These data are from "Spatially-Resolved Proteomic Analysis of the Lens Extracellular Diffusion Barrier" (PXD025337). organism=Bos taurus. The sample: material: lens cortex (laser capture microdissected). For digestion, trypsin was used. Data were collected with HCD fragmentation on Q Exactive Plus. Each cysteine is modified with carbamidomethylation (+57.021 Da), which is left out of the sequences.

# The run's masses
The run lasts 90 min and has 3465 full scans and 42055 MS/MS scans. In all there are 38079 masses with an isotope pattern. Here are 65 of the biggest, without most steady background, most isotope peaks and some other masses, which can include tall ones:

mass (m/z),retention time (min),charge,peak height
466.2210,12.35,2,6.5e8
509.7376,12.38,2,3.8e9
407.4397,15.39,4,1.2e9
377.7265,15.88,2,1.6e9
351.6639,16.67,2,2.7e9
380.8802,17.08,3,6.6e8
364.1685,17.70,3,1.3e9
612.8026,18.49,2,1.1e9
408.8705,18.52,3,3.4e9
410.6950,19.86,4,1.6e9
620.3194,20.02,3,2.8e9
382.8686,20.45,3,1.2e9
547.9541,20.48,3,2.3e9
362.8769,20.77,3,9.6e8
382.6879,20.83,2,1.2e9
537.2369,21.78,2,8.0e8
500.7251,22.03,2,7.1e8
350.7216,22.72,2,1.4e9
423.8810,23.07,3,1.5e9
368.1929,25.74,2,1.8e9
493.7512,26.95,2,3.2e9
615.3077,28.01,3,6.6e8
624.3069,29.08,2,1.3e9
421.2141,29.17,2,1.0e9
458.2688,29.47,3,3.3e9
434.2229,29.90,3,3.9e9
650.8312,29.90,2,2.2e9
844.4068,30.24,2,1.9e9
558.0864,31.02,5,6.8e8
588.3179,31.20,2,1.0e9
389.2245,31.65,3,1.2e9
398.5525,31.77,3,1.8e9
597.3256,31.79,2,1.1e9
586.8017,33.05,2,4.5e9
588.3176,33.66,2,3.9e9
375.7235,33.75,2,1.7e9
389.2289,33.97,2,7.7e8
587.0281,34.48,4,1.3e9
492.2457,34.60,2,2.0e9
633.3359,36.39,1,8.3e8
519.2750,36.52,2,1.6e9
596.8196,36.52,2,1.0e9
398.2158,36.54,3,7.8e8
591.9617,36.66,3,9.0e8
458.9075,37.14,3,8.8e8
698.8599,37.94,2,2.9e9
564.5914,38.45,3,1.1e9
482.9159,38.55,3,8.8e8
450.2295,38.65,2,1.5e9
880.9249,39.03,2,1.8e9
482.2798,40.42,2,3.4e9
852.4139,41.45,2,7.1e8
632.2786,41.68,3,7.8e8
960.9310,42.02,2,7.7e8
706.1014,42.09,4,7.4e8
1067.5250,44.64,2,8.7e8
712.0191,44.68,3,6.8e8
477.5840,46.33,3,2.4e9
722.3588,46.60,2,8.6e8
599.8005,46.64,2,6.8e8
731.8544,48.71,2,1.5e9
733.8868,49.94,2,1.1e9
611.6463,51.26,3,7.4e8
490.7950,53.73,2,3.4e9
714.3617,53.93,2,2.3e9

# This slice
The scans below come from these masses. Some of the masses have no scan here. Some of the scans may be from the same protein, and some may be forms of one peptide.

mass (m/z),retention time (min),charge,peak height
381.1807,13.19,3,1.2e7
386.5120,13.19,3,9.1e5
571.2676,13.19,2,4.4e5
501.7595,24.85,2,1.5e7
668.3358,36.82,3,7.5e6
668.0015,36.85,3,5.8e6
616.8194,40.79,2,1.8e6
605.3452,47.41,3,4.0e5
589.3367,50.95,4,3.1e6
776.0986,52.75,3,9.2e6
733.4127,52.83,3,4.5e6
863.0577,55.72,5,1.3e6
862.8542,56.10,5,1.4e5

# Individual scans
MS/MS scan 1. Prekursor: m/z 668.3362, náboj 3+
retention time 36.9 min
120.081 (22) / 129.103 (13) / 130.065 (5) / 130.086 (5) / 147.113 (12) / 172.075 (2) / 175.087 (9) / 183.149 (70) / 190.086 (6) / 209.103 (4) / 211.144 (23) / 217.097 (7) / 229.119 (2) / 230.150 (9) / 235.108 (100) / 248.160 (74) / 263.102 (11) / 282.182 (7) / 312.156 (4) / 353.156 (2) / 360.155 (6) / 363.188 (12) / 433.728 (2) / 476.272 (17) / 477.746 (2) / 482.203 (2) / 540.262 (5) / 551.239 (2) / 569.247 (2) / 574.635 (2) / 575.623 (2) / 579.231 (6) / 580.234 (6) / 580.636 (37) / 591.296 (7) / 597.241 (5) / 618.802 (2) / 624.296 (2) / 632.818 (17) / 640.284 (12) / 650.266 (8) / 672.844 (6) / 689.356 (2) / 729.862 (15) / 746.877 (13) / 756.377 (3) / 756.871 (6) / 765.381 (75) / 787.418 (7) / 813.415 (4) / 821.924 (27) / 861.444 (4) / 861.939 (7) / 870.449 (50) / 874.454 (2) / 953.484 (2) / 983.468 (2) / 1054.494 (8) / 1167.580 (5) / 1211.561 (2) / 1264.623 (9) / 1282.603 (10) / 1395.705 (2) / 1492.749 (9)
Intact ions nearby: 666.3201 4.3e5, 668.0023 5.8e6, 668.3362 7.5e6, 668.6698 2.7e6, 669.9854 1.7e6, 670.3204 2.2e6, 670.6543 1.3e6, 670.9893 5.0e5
Candidate peptides: {"DFPIANGERQSPVDIDTK as its M+1 isotope": "99%"}
Fragment ions:
mz,ion
120.081,imm(F)
129.103,y1-H2O
130.086,y1-NH3
147.113,y1
183.149,internal PI-CO
211.144,internal PI
229.119,internal DI
230.150,y2-H2O
235.108,a2
248.160,y2
263.102,b2
282.182,internal PIA
312.156,internal PVD
360.155,b3
363.188,y3
476.272,y4
580.636,y16^3+
591.296,y5
672.844,y12^2+
729.862,y13^2+
756.377,y14-H2O^2+
756.871,y14-NH3^2+
765.381,y14^2+
787.418,y7
813.415,y15-NH3^2+
821.924,y15^2+
861.444,y16-H2O^2+
861.939,y16-NH3^2+
870.449,y16^2+
874.454,y8

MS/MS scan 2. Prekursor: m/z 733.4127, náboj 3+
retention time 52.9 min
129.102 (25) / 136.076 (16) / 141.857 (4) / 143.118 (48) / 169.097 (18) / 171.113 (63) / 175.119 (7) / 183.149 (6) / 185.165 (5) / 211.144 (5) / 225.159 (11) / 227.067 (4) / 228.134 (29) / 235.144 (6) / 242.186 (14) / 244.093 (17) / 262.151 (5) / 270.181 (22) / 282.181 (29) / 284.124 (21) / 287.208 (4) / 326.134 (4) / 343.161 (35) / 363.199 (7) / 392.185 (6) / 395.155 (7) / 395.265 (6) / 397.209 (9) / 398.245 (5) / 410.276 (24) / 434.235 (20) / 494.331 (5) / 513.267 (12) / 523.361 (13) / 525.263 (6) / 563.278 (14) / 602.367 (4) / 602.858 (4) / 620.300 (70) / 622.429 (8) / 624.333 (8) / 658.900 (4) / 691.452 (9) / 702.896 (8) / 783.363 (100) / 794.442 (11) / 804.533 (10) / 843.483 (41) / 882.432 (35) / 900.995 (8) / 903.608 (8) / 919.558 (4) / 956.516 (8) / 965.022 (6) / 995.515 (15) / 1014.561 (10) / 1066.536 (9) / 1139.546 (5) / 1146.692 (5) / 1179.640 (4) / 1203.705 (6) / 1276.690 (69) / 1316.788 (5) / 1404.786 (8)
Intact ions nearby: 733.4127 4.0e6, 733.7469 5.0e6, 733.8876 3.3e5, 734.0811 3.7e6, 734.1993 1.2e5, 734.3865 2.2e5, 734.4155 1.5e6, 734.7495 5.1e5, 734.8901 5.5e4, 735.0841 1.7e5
Candidate peptides: {"AVVQDPALKPLALVYGEATSR": "99%"}
Fragment ions:
mz,ion
136.076,imm(Y)
143.118,a2
169.097,internal PA
171.113,b2
175.119,y1
183.149,internal PL-CO
211.144,internal PL
228.134,internal VQ
242.186,a3
244.093,internal QD
262.151,y2
270.181,b3
282.181,internal PAL
284.124,internal DPA
343.161,internal VQD
363.199,y3
392.185,y7^2+
395.265,internal PLAL
397.209,internal DPAL
410.276,internal PALK
434.235,y4
494.331,internal PLALV
513.267,b5
525.263,y10-NH3^2+
563.278,y5
620.300,y6
658.900,b13^2+
702.896,y13^2+
783.363,y7
794.442,b8
843.483,y16^2+
882.432,y8
900.995,y17^2+
956.516,y18-NH3^2+
965.022,y18^2+
995.515,y9
1014.561,y19^2+
1179.640,y11
1203.705,b12
1276.690,y12
1316.788,b13
1404.786,y13

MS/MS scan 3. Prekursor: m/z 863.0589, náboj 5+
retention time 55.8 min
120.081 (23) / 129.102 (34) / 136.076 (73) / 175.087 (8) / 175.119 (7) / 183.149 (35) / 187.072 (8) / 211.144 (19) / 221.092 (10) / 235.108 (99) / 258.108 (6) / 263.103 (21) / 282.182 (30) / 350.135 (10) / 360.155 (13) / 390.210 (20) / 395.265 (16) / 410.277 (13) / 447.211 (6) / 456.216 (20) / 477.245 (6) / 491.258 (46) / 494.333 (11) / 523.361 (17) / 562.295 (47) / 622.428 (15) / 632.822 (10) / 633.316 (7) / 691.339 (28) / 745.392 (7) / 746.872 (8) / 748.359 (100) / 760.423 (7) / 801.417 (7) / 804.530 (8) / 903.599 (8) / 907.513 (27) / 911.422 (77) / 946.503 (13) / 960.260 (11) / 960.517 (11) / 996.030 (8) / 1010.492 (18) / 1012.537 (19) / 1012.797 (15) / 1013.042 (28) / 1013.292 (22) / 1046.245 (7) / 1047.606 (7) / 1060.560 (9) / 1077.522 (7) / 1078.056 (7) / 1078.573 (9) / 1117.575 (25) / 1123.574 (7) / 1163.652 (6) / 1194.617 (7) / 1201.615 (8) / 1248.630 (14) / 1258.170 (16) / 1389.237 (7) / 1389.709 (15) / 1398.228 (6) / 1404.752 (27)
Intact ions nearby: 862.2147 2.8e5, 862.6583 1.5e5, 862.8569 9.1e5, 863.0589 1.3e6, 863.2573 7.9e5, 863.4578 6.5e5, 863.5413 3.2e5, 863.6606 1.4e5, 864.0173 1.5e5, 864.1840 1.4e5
Candidate peptides: {"DFPIANGERQSPVDIDTKAVVQDPALKPLALVYGEATSQR as its M+2 isotope": "80%", "DFPIAN[Deamidated]GERQSPVDIDTKAVVQDPALKPLALVYGEATSQR as its M+1 isotope": "10%"}
Fragment ions for the leading candidate:
mz,ion
120.081,imm(F)
136.076,imm(Y)
175.119,y1
183.149,internal PI-CO
187.072,internal GE
211.144,internal PI
221.092,internal YG
235.108,a2
258.108,internal GEA
263.103,b2
282.182,internal PIA
350.135,internal YGE
360.155,b3
390.210,y3
395.265,internal PLAL
410.277,internal PALK
447.211,y8-H2O^2+
456.216,y8^2+
491.258,y4
494.333,internal PLALV
562.295,y5
691.339,y6
748.359,y7
907.513,y17^2+
911.422,y8
1010.492,y9
1123.574,y10
1163.652,y22^2+
1194.617,y11
1248.630,b23^2+
1404.752,y13

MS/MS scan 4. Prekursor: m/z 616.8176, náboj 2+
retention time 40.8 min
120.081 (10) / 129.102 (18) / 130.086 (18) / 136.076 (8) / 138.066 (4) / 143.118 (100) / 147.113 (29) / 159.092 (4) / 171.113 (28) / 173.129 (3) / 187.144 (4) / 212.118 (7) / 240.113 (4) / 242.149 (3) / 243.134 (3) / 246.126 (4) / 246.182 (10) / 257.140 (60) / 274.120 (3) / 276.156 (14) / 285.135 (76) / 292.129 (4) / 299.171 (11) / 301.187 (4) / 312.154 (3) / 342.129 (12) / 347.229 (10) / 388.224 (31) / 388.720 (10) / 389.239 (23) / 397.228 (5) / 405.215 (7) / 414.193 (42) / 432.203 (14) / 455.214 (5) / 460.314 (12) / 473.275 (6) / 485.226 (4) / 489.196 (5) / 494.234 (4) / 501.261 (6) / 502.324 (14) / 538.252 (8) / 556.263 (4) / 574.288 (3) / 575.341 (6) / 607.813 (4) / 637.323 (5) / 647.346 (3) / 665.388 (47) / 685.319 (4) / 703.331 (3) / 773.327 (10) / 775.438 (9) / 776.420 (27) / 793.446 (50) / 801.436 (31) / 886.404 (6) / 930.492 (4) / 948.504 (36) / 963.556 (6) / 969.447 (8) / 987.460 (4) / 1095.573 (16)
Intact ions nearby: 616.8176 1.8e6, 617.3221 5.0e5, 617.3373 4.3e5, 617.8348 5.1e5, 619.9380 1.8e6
Candidate peptides: {"HFFPEDLTVK": "75%"}
Fragment ions:
mz,ion
120.081,imm(F)
129.102,y1-H2O
130.086,y1-NH3
147.113,y1
246.182,y2
257.140,a2
285.135,b2
342.129,internal PED
347.229,y3
414.193,b3-H2O
432.203,b3
455.214,internal PEDL
460.314,y4
485.226,b8-H2O^2+
489.196,internal FPED
494.234,b8^2+
556.263,internal PEDLT
575.341,y5
607.813,precursor-H2O^2+
773.327,b6
801.436,y7
886.404,b7
930.492,y8-H2O
948.504,y8
969.447,b8-H2O
987.460,b8
1095.573,y9

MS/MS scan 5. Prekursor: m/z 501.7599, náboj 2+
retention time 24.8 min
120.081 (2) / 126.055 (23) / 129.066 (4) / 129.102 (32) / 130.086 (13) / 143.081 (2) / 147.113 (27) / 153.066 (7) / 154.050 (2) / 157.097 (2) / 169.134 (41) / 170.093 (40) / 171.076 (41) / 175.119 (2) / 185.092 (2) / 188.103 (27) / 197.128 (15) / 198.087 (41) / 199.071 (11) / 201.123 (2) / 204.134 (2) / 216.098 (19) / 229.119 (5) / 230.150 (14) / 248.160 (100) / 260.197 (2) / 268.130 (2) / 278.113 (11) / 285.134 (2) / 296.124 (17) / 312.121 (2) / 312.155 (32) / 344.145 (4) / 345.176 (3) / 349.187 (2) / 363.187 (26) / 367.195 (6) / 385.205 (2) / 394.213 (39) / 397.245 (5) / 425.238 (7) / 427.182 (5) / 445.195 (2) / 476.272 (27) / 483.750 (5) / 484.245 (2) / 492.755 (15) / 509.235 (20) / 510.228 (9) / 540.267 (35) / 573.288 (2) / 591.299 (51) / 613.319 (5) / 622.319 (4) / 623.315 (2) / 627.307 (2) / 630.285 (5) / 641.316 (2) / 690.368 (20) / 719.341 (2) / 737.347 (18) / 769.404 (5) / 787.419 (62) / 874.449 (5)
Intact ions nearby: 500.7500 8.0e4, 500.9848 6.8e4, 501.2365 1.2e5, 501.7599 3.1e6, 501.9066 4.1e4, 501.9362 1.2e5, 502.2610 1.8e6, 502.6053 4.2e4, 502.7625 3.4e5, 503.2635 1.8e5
Candidate peptides: {"QSPVDIDTK": "99%"}
Fragment ions:
mz,ion
129.102,y1-H2O
130.086,y1-NH3
147.113,y1
157.097,internal SP-CO
169.134,internal PV-CO
185.092,internal SP
188.103,a2
197.128,internal PV
198.087,b2-H2O
199.071,b2-NH3
201.123,internal DI-CO
216.098,b2
229.119,internal DI
230.150,y2-H2O
248.160,y2
296.124,b3-NH3
312.155,internal PVD
344.145,internal DID
345.176,y3-H2O
363.187,y3
385.205,y7-H2O^2+
394.213,y7^2+
425.238,internal PVDI
445.195,internal DIDT
476.272,y4
492.755,precursor-H2O^2+
509.235,b5-H2O
540.267,internal PVDID
573.288,y5-H2O
591.299,y5
622.319,b6-H2O
641.316,internal PVDIDT
690.368,y6
737.347,b7-H2O
769.404,y7-H2O
787.419,y7
874.449,y8

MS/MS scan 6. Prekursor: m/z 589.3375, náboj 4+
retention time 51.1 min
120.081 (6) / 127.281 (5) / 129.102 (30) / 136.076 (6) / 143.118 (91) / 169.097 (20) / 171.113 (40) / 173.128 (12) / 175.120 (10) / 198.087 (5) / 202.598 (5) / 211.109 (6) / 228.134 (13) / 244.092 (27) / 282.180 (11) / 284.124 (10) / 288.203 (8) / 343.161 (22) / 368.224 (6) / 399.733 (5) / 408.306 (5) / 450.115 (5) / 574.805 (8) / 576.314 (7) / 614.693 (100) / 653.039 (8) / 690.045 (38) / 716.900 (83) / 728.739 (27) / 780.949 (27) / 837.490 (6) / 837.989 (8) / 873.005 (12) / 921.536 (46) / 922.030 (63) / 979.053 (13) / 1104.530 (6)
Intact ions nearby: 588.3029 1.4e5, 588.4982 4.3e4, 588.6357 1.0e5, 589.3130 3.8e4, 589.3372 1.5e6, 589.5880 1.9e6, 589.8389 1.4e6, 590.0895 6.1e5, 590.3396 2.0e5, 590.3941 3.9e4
Compared with scan 2, the neutral mass is about 156.10 Da heavier. Recurring here: scan 2's b2 and y1. Shifted by that mass, divided by the ion's charge: that scan's y13^2+ to 780.949 (y14^2+ here), y16^2+ to 921.536 (y17^2+ here), y17^2+ to 979.053 (y18^2+ here).
Candidate peptides: {"AVVQDPALKPLALVYGEATSRR": "90%"}
Fragment ions:
mz,ion
136.076,imm(Y)
143.118,a2
169.097,internal PA
171.113,b2
175.120,y1
228.134,internal VQ
244.092,internal QD
282.180,internal PAL
284.124,internal DPA
343.161,internal VQD
576.314,y10^2+
614.693,y17^3+
653.039,y18^3+
716.900,y13^2+
728.739,y20^3+
780.949,y14^2+
837.490,y15^2+
837.989,y15^2+ iso1
873.005,y16^2+
921.536,y17^2+
922.030,y17^2+ iso1
979.053,y18^2+

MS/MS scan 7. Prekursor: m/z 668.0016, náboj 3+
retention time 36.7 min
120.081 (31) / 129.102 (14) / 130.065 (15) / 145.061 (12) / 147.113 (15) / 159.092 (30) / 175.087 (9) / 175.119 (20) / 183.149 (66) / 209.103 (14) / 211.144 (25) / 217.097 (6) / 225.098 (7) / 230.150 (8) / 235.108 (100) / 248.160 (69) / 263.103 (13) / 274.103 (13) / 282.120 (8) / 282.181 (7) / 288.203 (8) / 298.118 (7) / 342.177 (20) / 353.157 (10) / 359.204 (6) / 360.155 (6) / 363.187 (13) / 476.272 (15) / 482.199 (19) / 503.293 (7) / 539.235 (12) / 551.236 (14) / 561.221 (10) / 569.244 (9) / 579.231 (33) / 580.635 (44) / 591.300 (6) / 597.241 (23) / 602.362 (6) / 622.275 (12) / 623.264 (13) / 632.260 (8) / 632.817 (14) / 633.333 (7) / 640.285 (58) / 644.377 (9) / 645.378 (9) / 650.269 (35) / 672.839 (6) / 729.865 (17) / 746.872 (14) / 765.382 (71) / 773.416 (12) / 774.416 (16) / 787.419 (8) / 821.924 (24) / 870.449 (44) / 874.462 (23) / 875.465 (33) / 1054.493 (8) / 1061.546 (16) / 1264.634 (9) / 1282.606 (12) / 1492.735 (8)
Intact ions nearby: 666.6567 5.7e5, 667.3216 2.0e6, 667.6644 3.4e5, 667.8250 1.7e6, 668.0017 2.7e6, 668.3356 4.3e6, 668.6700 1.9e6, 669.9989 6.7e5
Against scan 5, the neutral mass is about 999.48 Da heavier. Recurring here: that scan's y1, y2, y3, y4, y5 and y7.
Candidate peptides: {"DFPIANGERQSPVDIDTK": "99%"}
Fragment ions:
mz,ion
120.081,imm(F)
129.102,y1-H2O
147.113,y1
230.150,y2-H2O
235.108,a2
248.160,y2
263.103,b2
282.181,internal PIA
360.155,b3
363.187,y3
476.272,y4
580.635,y16^3+
591.300,y5
672.839,y12^2+
729.865,y13^2+
765.382,y14^2+
787.419,y7
821.924,y15^2+
870.449,y16^2+

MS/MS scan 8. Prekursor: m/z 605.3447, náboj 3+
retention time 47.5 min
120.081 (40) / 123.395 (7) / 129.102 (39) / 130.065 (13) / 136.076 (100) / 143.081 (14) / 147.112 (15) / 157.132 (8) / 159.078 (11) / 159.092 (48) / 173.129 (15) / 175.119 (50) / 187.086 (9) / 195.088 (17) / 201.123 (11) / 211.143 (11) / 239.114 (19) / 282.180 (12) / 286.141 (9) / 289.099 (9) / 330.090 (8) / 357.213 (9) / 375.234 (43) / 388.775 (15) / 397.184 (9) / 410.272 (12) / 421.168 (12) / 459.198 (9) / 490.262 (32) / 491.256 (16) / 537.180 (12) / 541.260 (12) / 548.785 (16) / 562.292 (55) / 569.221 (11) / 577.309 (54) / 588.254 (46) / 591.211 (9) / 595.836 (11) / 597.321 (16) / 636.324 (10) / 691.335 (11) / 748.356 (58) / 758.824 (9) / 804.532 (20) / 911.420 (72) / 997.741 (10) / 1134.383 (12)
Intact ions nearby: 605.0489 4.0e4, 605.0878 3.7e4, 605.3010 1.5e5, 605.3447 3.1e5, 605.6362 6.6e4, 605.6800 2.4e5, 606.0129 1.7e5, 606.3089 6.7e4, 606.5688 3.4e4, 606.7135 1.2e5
Candidate peptides: {"PALKPLALVYGEATSQR": "99%"}
Fragment ions:
mz,ion
136.076,imm(Y)
175.119,y1
282.180,b3
410.272,b4
421.168,internal YGEA
491.256,y4
562.292,y5
691.335,y6
748.356,y7
804.532,b8
911.420,y8

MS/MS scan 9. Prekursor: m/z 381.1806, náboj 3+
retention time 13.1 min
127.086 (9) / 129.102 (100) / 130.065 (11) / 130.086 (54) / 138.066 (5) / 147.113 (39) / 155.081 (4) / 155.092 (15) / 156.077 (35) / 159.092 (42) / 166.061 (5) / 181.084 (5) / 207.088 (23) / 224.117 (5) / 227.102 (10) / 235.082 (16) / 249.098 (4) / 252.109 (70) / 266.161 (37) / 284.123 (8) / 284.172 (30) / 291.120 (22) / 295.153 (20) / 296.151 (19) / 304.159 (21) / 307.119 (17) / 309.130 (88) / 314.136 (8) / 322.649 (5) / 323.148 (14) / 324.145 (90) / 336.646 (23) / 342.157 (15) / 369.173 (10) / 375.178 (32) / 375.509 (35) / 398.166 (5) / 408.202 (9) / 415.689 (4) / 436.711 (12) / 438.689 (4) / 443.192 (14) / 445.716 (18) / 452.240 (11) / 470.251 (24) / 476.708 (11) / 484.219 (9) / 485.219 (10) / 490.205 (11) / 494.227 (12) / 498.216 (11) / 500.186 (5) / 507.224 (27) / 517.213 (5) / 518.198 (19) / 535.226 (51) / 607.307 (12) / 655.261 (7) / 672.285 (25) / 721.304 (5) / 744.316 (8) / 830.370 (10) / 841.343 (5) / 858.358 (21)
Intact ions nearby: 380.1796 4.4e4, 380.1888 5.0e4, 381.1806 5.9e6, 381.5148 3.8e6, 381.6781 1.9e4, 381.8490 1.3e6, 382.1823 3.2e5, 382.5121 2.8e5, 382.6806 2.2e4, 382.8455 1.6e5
Candidate peptides: {"HNGPEHWHK": "99%"}
Fragment ions:
mz,ion
127.086,internal GP-CO
129.102,y1-H2O
130.086,y1-NH3
147.113,y1
155.081,internal GP
159.092,imm(W)
224.117,a2
227.102,internal PE
235.082,b2-NH3
252.109,b2
266.161,y2-H2O
284.123,internal GPE
284.172,y2
291.120,b3-H2O
296.151,internal HW-CO
304.159,y4^2+
309.130,b3
324.145,internal HW
336.646,b6^2+
375.178,precursor-H2O^3+
375.509,precursor-NH3^3+
398.166,internal NGPE
408.202,y6-H2O^2+
436.711,y7-H2O^2+
445.716,y7^2+
452.240,y3-H2O
470.251,y3
494.227,y8-NH3^2+
498.216,b8^2+
517.213,b5-H2O
518.198,b5-NH3
535.226,b5
607.307,y4
655.261,b6-NH3
672.285,b6
830.370,a7
841.343,b7-NH3
858.358,b7

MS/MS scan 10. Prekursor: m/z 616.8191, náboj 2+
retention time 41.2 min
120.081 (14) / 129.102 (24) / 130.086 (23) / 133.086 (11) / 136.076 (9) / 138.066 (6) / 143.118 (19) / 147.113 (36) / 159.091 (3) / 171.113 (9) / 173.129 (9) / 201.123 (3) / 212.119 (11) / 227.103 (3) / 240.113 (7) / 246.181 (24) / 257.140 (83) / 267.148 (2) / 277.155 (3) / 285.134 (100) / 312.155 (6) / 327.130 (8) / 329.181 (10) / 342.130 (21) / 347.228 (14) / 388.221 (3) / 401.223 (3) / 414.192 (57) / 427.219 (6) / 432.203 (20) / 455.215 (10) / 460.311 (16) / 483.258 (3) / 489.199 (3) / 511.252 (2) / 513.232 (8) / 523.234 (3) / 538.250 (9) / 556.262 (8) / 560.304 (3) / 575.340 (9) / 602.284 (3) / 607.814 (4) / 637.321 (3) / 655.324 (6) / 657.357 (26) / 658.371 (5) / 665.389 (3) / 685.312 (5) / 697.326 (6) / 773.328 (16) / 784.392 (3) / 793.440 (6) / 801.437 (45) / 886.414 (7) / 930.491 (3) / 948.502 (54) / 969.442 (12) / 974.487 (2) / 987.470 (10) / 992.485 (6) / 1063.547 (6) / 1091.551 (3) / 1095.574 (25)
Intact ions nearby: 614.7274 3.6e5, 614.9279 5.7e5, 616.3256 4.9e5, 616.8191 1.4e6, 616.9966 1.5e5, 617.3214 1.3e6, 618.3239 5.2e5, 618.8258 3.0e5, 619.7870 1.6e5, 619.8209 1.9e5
Candidate peptides: {"HFFPEDLTVK": "75%"}
Fragment ions:
mz,ion
120.081,imm(F)
129.102,y1-H2O
130.086,y1-NH3
147.113,y1
173.129,internal TV-CO
201.123,internal TV
227.103,internal PE
246.181,y2
257.140,a2
285.134,b2
342.130,internal PED
347.228,y3
401.223,y7^2+
414.192,b3-H2O
432.203,b3
455.215,internal PEDL
460.311,y4
489.199,internal FPED
511.252,b4-H2O
556.262,internal PEDLT
575.340,y5
607.814,precursor-H2O^2+
773.328,b6
801.437,y7
886.414,b7
930.491,y8-H2O
948.502,y8
969.442,b8-H2O
987.470,b8
1095.574,y9

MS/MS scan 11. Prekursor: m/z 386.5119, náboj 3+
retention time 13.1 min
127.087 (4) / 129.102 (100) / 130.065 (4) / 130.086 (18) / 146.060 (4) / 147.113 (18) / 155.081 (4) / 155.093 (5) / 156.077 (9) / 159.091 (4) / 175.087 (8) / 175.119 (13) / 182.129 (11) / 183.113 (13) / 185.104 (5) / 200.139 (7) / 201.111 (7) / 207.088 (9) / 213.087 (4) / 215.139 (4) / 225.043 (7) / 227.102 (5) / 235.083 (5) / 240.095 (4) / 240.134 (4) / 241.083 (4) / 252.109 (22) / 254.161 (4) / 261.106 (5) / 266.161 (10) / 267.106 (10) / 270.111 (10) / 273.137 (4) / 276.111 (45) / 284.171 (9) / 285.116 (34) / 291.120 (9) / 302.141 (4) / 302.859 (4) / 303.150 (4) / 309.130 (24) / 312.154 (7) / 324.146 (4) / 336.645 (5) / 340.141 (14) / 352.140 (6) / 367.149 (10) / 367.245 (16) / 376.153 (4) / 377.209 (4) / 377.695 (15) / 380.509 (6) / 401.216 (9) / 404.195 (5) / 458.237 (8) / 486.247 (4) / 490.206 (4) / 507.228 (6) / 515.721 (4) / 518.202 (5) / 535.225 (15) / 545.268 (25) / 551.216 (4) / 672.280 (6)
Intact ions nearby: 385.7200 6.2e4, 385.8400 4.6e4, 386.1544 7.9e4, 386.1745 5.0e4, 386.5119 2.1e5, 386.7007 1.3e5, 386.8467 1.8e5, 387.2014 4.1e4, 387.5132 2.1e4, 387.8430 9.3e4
Against scan 9, this peptide measures about 15.99 Da heavier. The peaks in common include that scan's b2, b3, b5, b6, b6^2+, y1 and y2. Moved by the same mass, divided by the ion's charge: that scan's y3 to 486.247, y4^2+ to 312.154.
Candidate peptides: {"HNGPEHW[Oxidation]HK": "90%"}
Fragment ions:
mz,ion
129.102,y1-H2O
130.086,y1-NH3
147.113,y1
159.091,imm(W)
235.083,b2-NH3
252.109,b2
266.161,y2-H2O
284.171,y2
291.120,b3-H2O
309.130,b3
312.154,y4^2+
336.645,b6^2+
380.509,precursor-H2O^3+
486.247,y3
507.228,a5
518.202,b5-NH3
535.225,b5
672.280,b6

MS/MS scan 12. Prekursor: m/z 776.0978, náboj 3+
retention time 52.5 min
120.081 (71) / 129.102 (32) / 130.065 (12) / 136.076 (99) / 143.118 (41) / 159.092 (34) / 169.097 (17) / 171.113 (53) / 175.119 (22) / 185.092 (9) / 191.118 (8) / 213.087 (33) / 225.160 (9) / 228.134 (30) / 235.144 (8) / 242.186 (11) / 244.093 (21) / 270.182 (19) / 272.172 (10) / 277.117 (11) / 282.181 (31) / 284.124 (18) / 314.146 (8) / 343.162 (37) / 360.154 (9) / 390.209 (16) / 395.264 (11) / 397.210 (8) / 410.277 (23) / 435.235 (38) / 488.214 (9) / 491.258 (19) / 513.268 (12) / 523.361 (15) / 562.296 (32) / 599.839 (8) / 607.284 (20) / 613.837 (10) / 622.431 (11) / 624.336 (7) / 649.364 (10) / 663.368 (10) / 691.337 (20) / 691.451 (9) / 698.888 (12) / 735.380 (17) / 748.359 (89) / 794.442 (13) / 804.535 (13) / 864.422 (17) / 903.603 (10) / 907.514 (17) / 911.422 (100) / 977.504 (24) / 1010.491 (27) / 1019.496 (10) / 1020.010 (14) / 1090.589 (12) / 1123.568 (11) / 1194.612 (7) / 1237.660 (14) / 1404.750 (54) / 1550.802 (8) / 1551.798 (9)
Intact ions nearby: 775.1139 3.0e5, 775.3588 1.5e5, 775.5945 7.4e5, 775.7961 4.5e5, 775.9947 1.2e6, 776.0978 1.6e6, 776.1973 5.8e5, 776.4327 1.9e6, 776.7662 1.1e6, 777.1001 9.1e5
Compared with scan 8, this peptide measures about 512.26 Da heavier. Recurring here: that scan's y1, y4, y5, y6, y7 and y8. Moved by the same mass: scan 8's b3 to 794.442 (b8 here).
Candidate peptides: {"AVVQDPALKPLALVYGEATSQR": "99%"}
Fragment ions:
mz,ion
136.076,imm(Y)
143.118,a2
169.097,internal PA
171.113,b2
175.119,y1
185.092,internal DP-CO
213.087,internal DP
228.134,internal VQ
242.186,a3
244.093,internal QD
270.182,b3
282.181,internal PAL
284.124,internal DPA
343.162,internal VQD
390.209,y3
395.264,internal PLAL
397.210,internal DPAL
410.277,internal PALK
491.258,y4
513.268,b5
562.296,y5
691.337,y6
748.359,y7
794.442,b8
907.514,y17^2+
911.422,y8
1010.491,y9
1123.568,y10
1194.612,y11
1404.750,y13

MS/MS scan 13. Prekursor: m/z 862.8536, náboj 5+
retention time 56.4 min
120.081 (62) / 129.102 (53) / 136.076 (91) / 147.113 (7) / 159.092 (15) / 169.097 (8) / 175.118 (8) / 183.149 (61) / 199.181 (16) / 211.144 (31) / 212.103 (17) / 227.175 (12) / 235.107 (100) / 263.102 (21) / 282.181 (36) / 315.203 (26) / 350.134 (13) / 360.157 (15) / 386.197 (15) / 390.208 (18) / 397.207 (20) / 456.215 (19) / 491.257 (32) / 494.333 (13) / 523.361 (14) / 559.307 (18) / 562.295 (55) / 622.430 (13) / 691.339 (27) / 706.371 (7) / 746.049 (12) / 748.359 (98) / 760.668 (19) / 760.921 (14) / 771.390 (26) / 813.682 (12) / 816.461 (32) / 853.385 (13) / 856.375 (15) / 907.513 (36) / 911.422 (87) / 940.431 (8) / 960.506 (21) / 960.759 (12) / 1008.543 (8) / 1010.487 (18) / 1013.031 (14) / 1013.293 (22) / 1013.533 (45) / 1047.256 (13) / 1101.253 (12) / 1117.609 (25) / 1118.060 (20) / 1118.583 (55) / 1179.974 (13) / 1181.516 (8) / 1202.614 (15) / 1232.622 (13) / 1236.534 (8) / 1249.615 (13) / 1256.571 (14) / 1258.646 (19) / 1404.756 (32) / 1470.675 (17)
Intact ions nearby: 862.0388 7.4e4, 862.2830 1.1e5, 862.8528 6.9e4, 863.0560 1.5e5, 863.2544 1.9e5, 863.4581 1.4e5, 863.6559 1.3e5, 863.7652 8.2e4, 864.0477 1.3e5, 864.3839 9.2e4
Relative to scan 12, the neutral mass is about 1983.96 Da heavier. Recurring here: scan 12's y4, y5, y6, y7, y8, y9, y13 and y17^2+.
Candidate peptides: {"DFPIAN[Deamidated]GERQSPVDIDTKAVVQDPALKPLALVYGEATSQR": "75%", "DFPIANGERQSPVDIDTKAVVQDPALKPLALVYGEATSQR as its M+1 isotope": "5%"}
Fragment ions for the leading candidate:
mz,ion
120.081,imm(F)
136.076,imm(Y)
169.097,internal PA
175.118,y1
183.149,internal PI-CO
211.144,internal PI
235.107,a2
263.102,b2
282.181,internal PIA
350.134,internal YGE
360.157,b3
390.208,y3
397.207,internal PIAN[Deamidated]
456.215,y8^2+
491.257,y4
494.333,internal PLALV
562.295,y5
691.339,y6
748.359,y7
907.513,y17^2+
911.422,y8
1010.487,y9
1118.583,b21-H2O^2+
1404.756,y13

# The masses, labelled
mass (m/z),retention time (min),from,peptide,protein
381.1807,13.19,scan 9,HNGPEHWHK,CA2
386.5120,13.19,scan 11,HNGPEHW[Oxidation]HK,CA2
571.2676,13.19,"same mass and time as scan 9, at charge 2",HNGPEHWHK,CA2
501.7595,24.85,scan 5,QSPVDIDTK,CA2
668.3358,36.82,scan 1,DFPIANGERQSPVDIDTK as its M+1 isotope,CA2
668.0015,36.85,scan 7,DFPIANGERQSPVDIDTK,CA2
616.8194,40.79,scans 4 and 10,HFFPEDLTVK (uncertain),-
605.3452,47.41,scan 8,PALKPLALVYGEATSQR,a variant or close relative of CA2
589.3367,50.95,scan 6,AVVQDPALKPLALVYGEATSRR,CA2
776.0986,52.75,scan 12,AVVQDPALKPLALVYGEATSQR,a variant or close relative of CA2
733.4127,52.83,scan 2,AVVQDPALKPLALVYGEATSR,CA2
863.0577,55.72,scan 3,DFPIANGERQSPVDIDTKAVVQDPALKPLALVYGEATSQR as its M+2 isotope (uncertain),a variant or close relative of CA2
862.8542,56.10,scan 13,DFPIAN[Deamidated]GERQSPVDIDTKAVVQDPALKPLALVYGEATSQR (uncertain),"a variant or close relative of CA2, if the peptide is right"

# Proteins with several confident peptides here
- Scans 1, 2, 3, 5, 6, 7, 8, 9, 11 and 12: 8 peptides of Carbonic anhydrase 2 (CA2, P00921) or of its close relatives. Scan 13 may belong here too.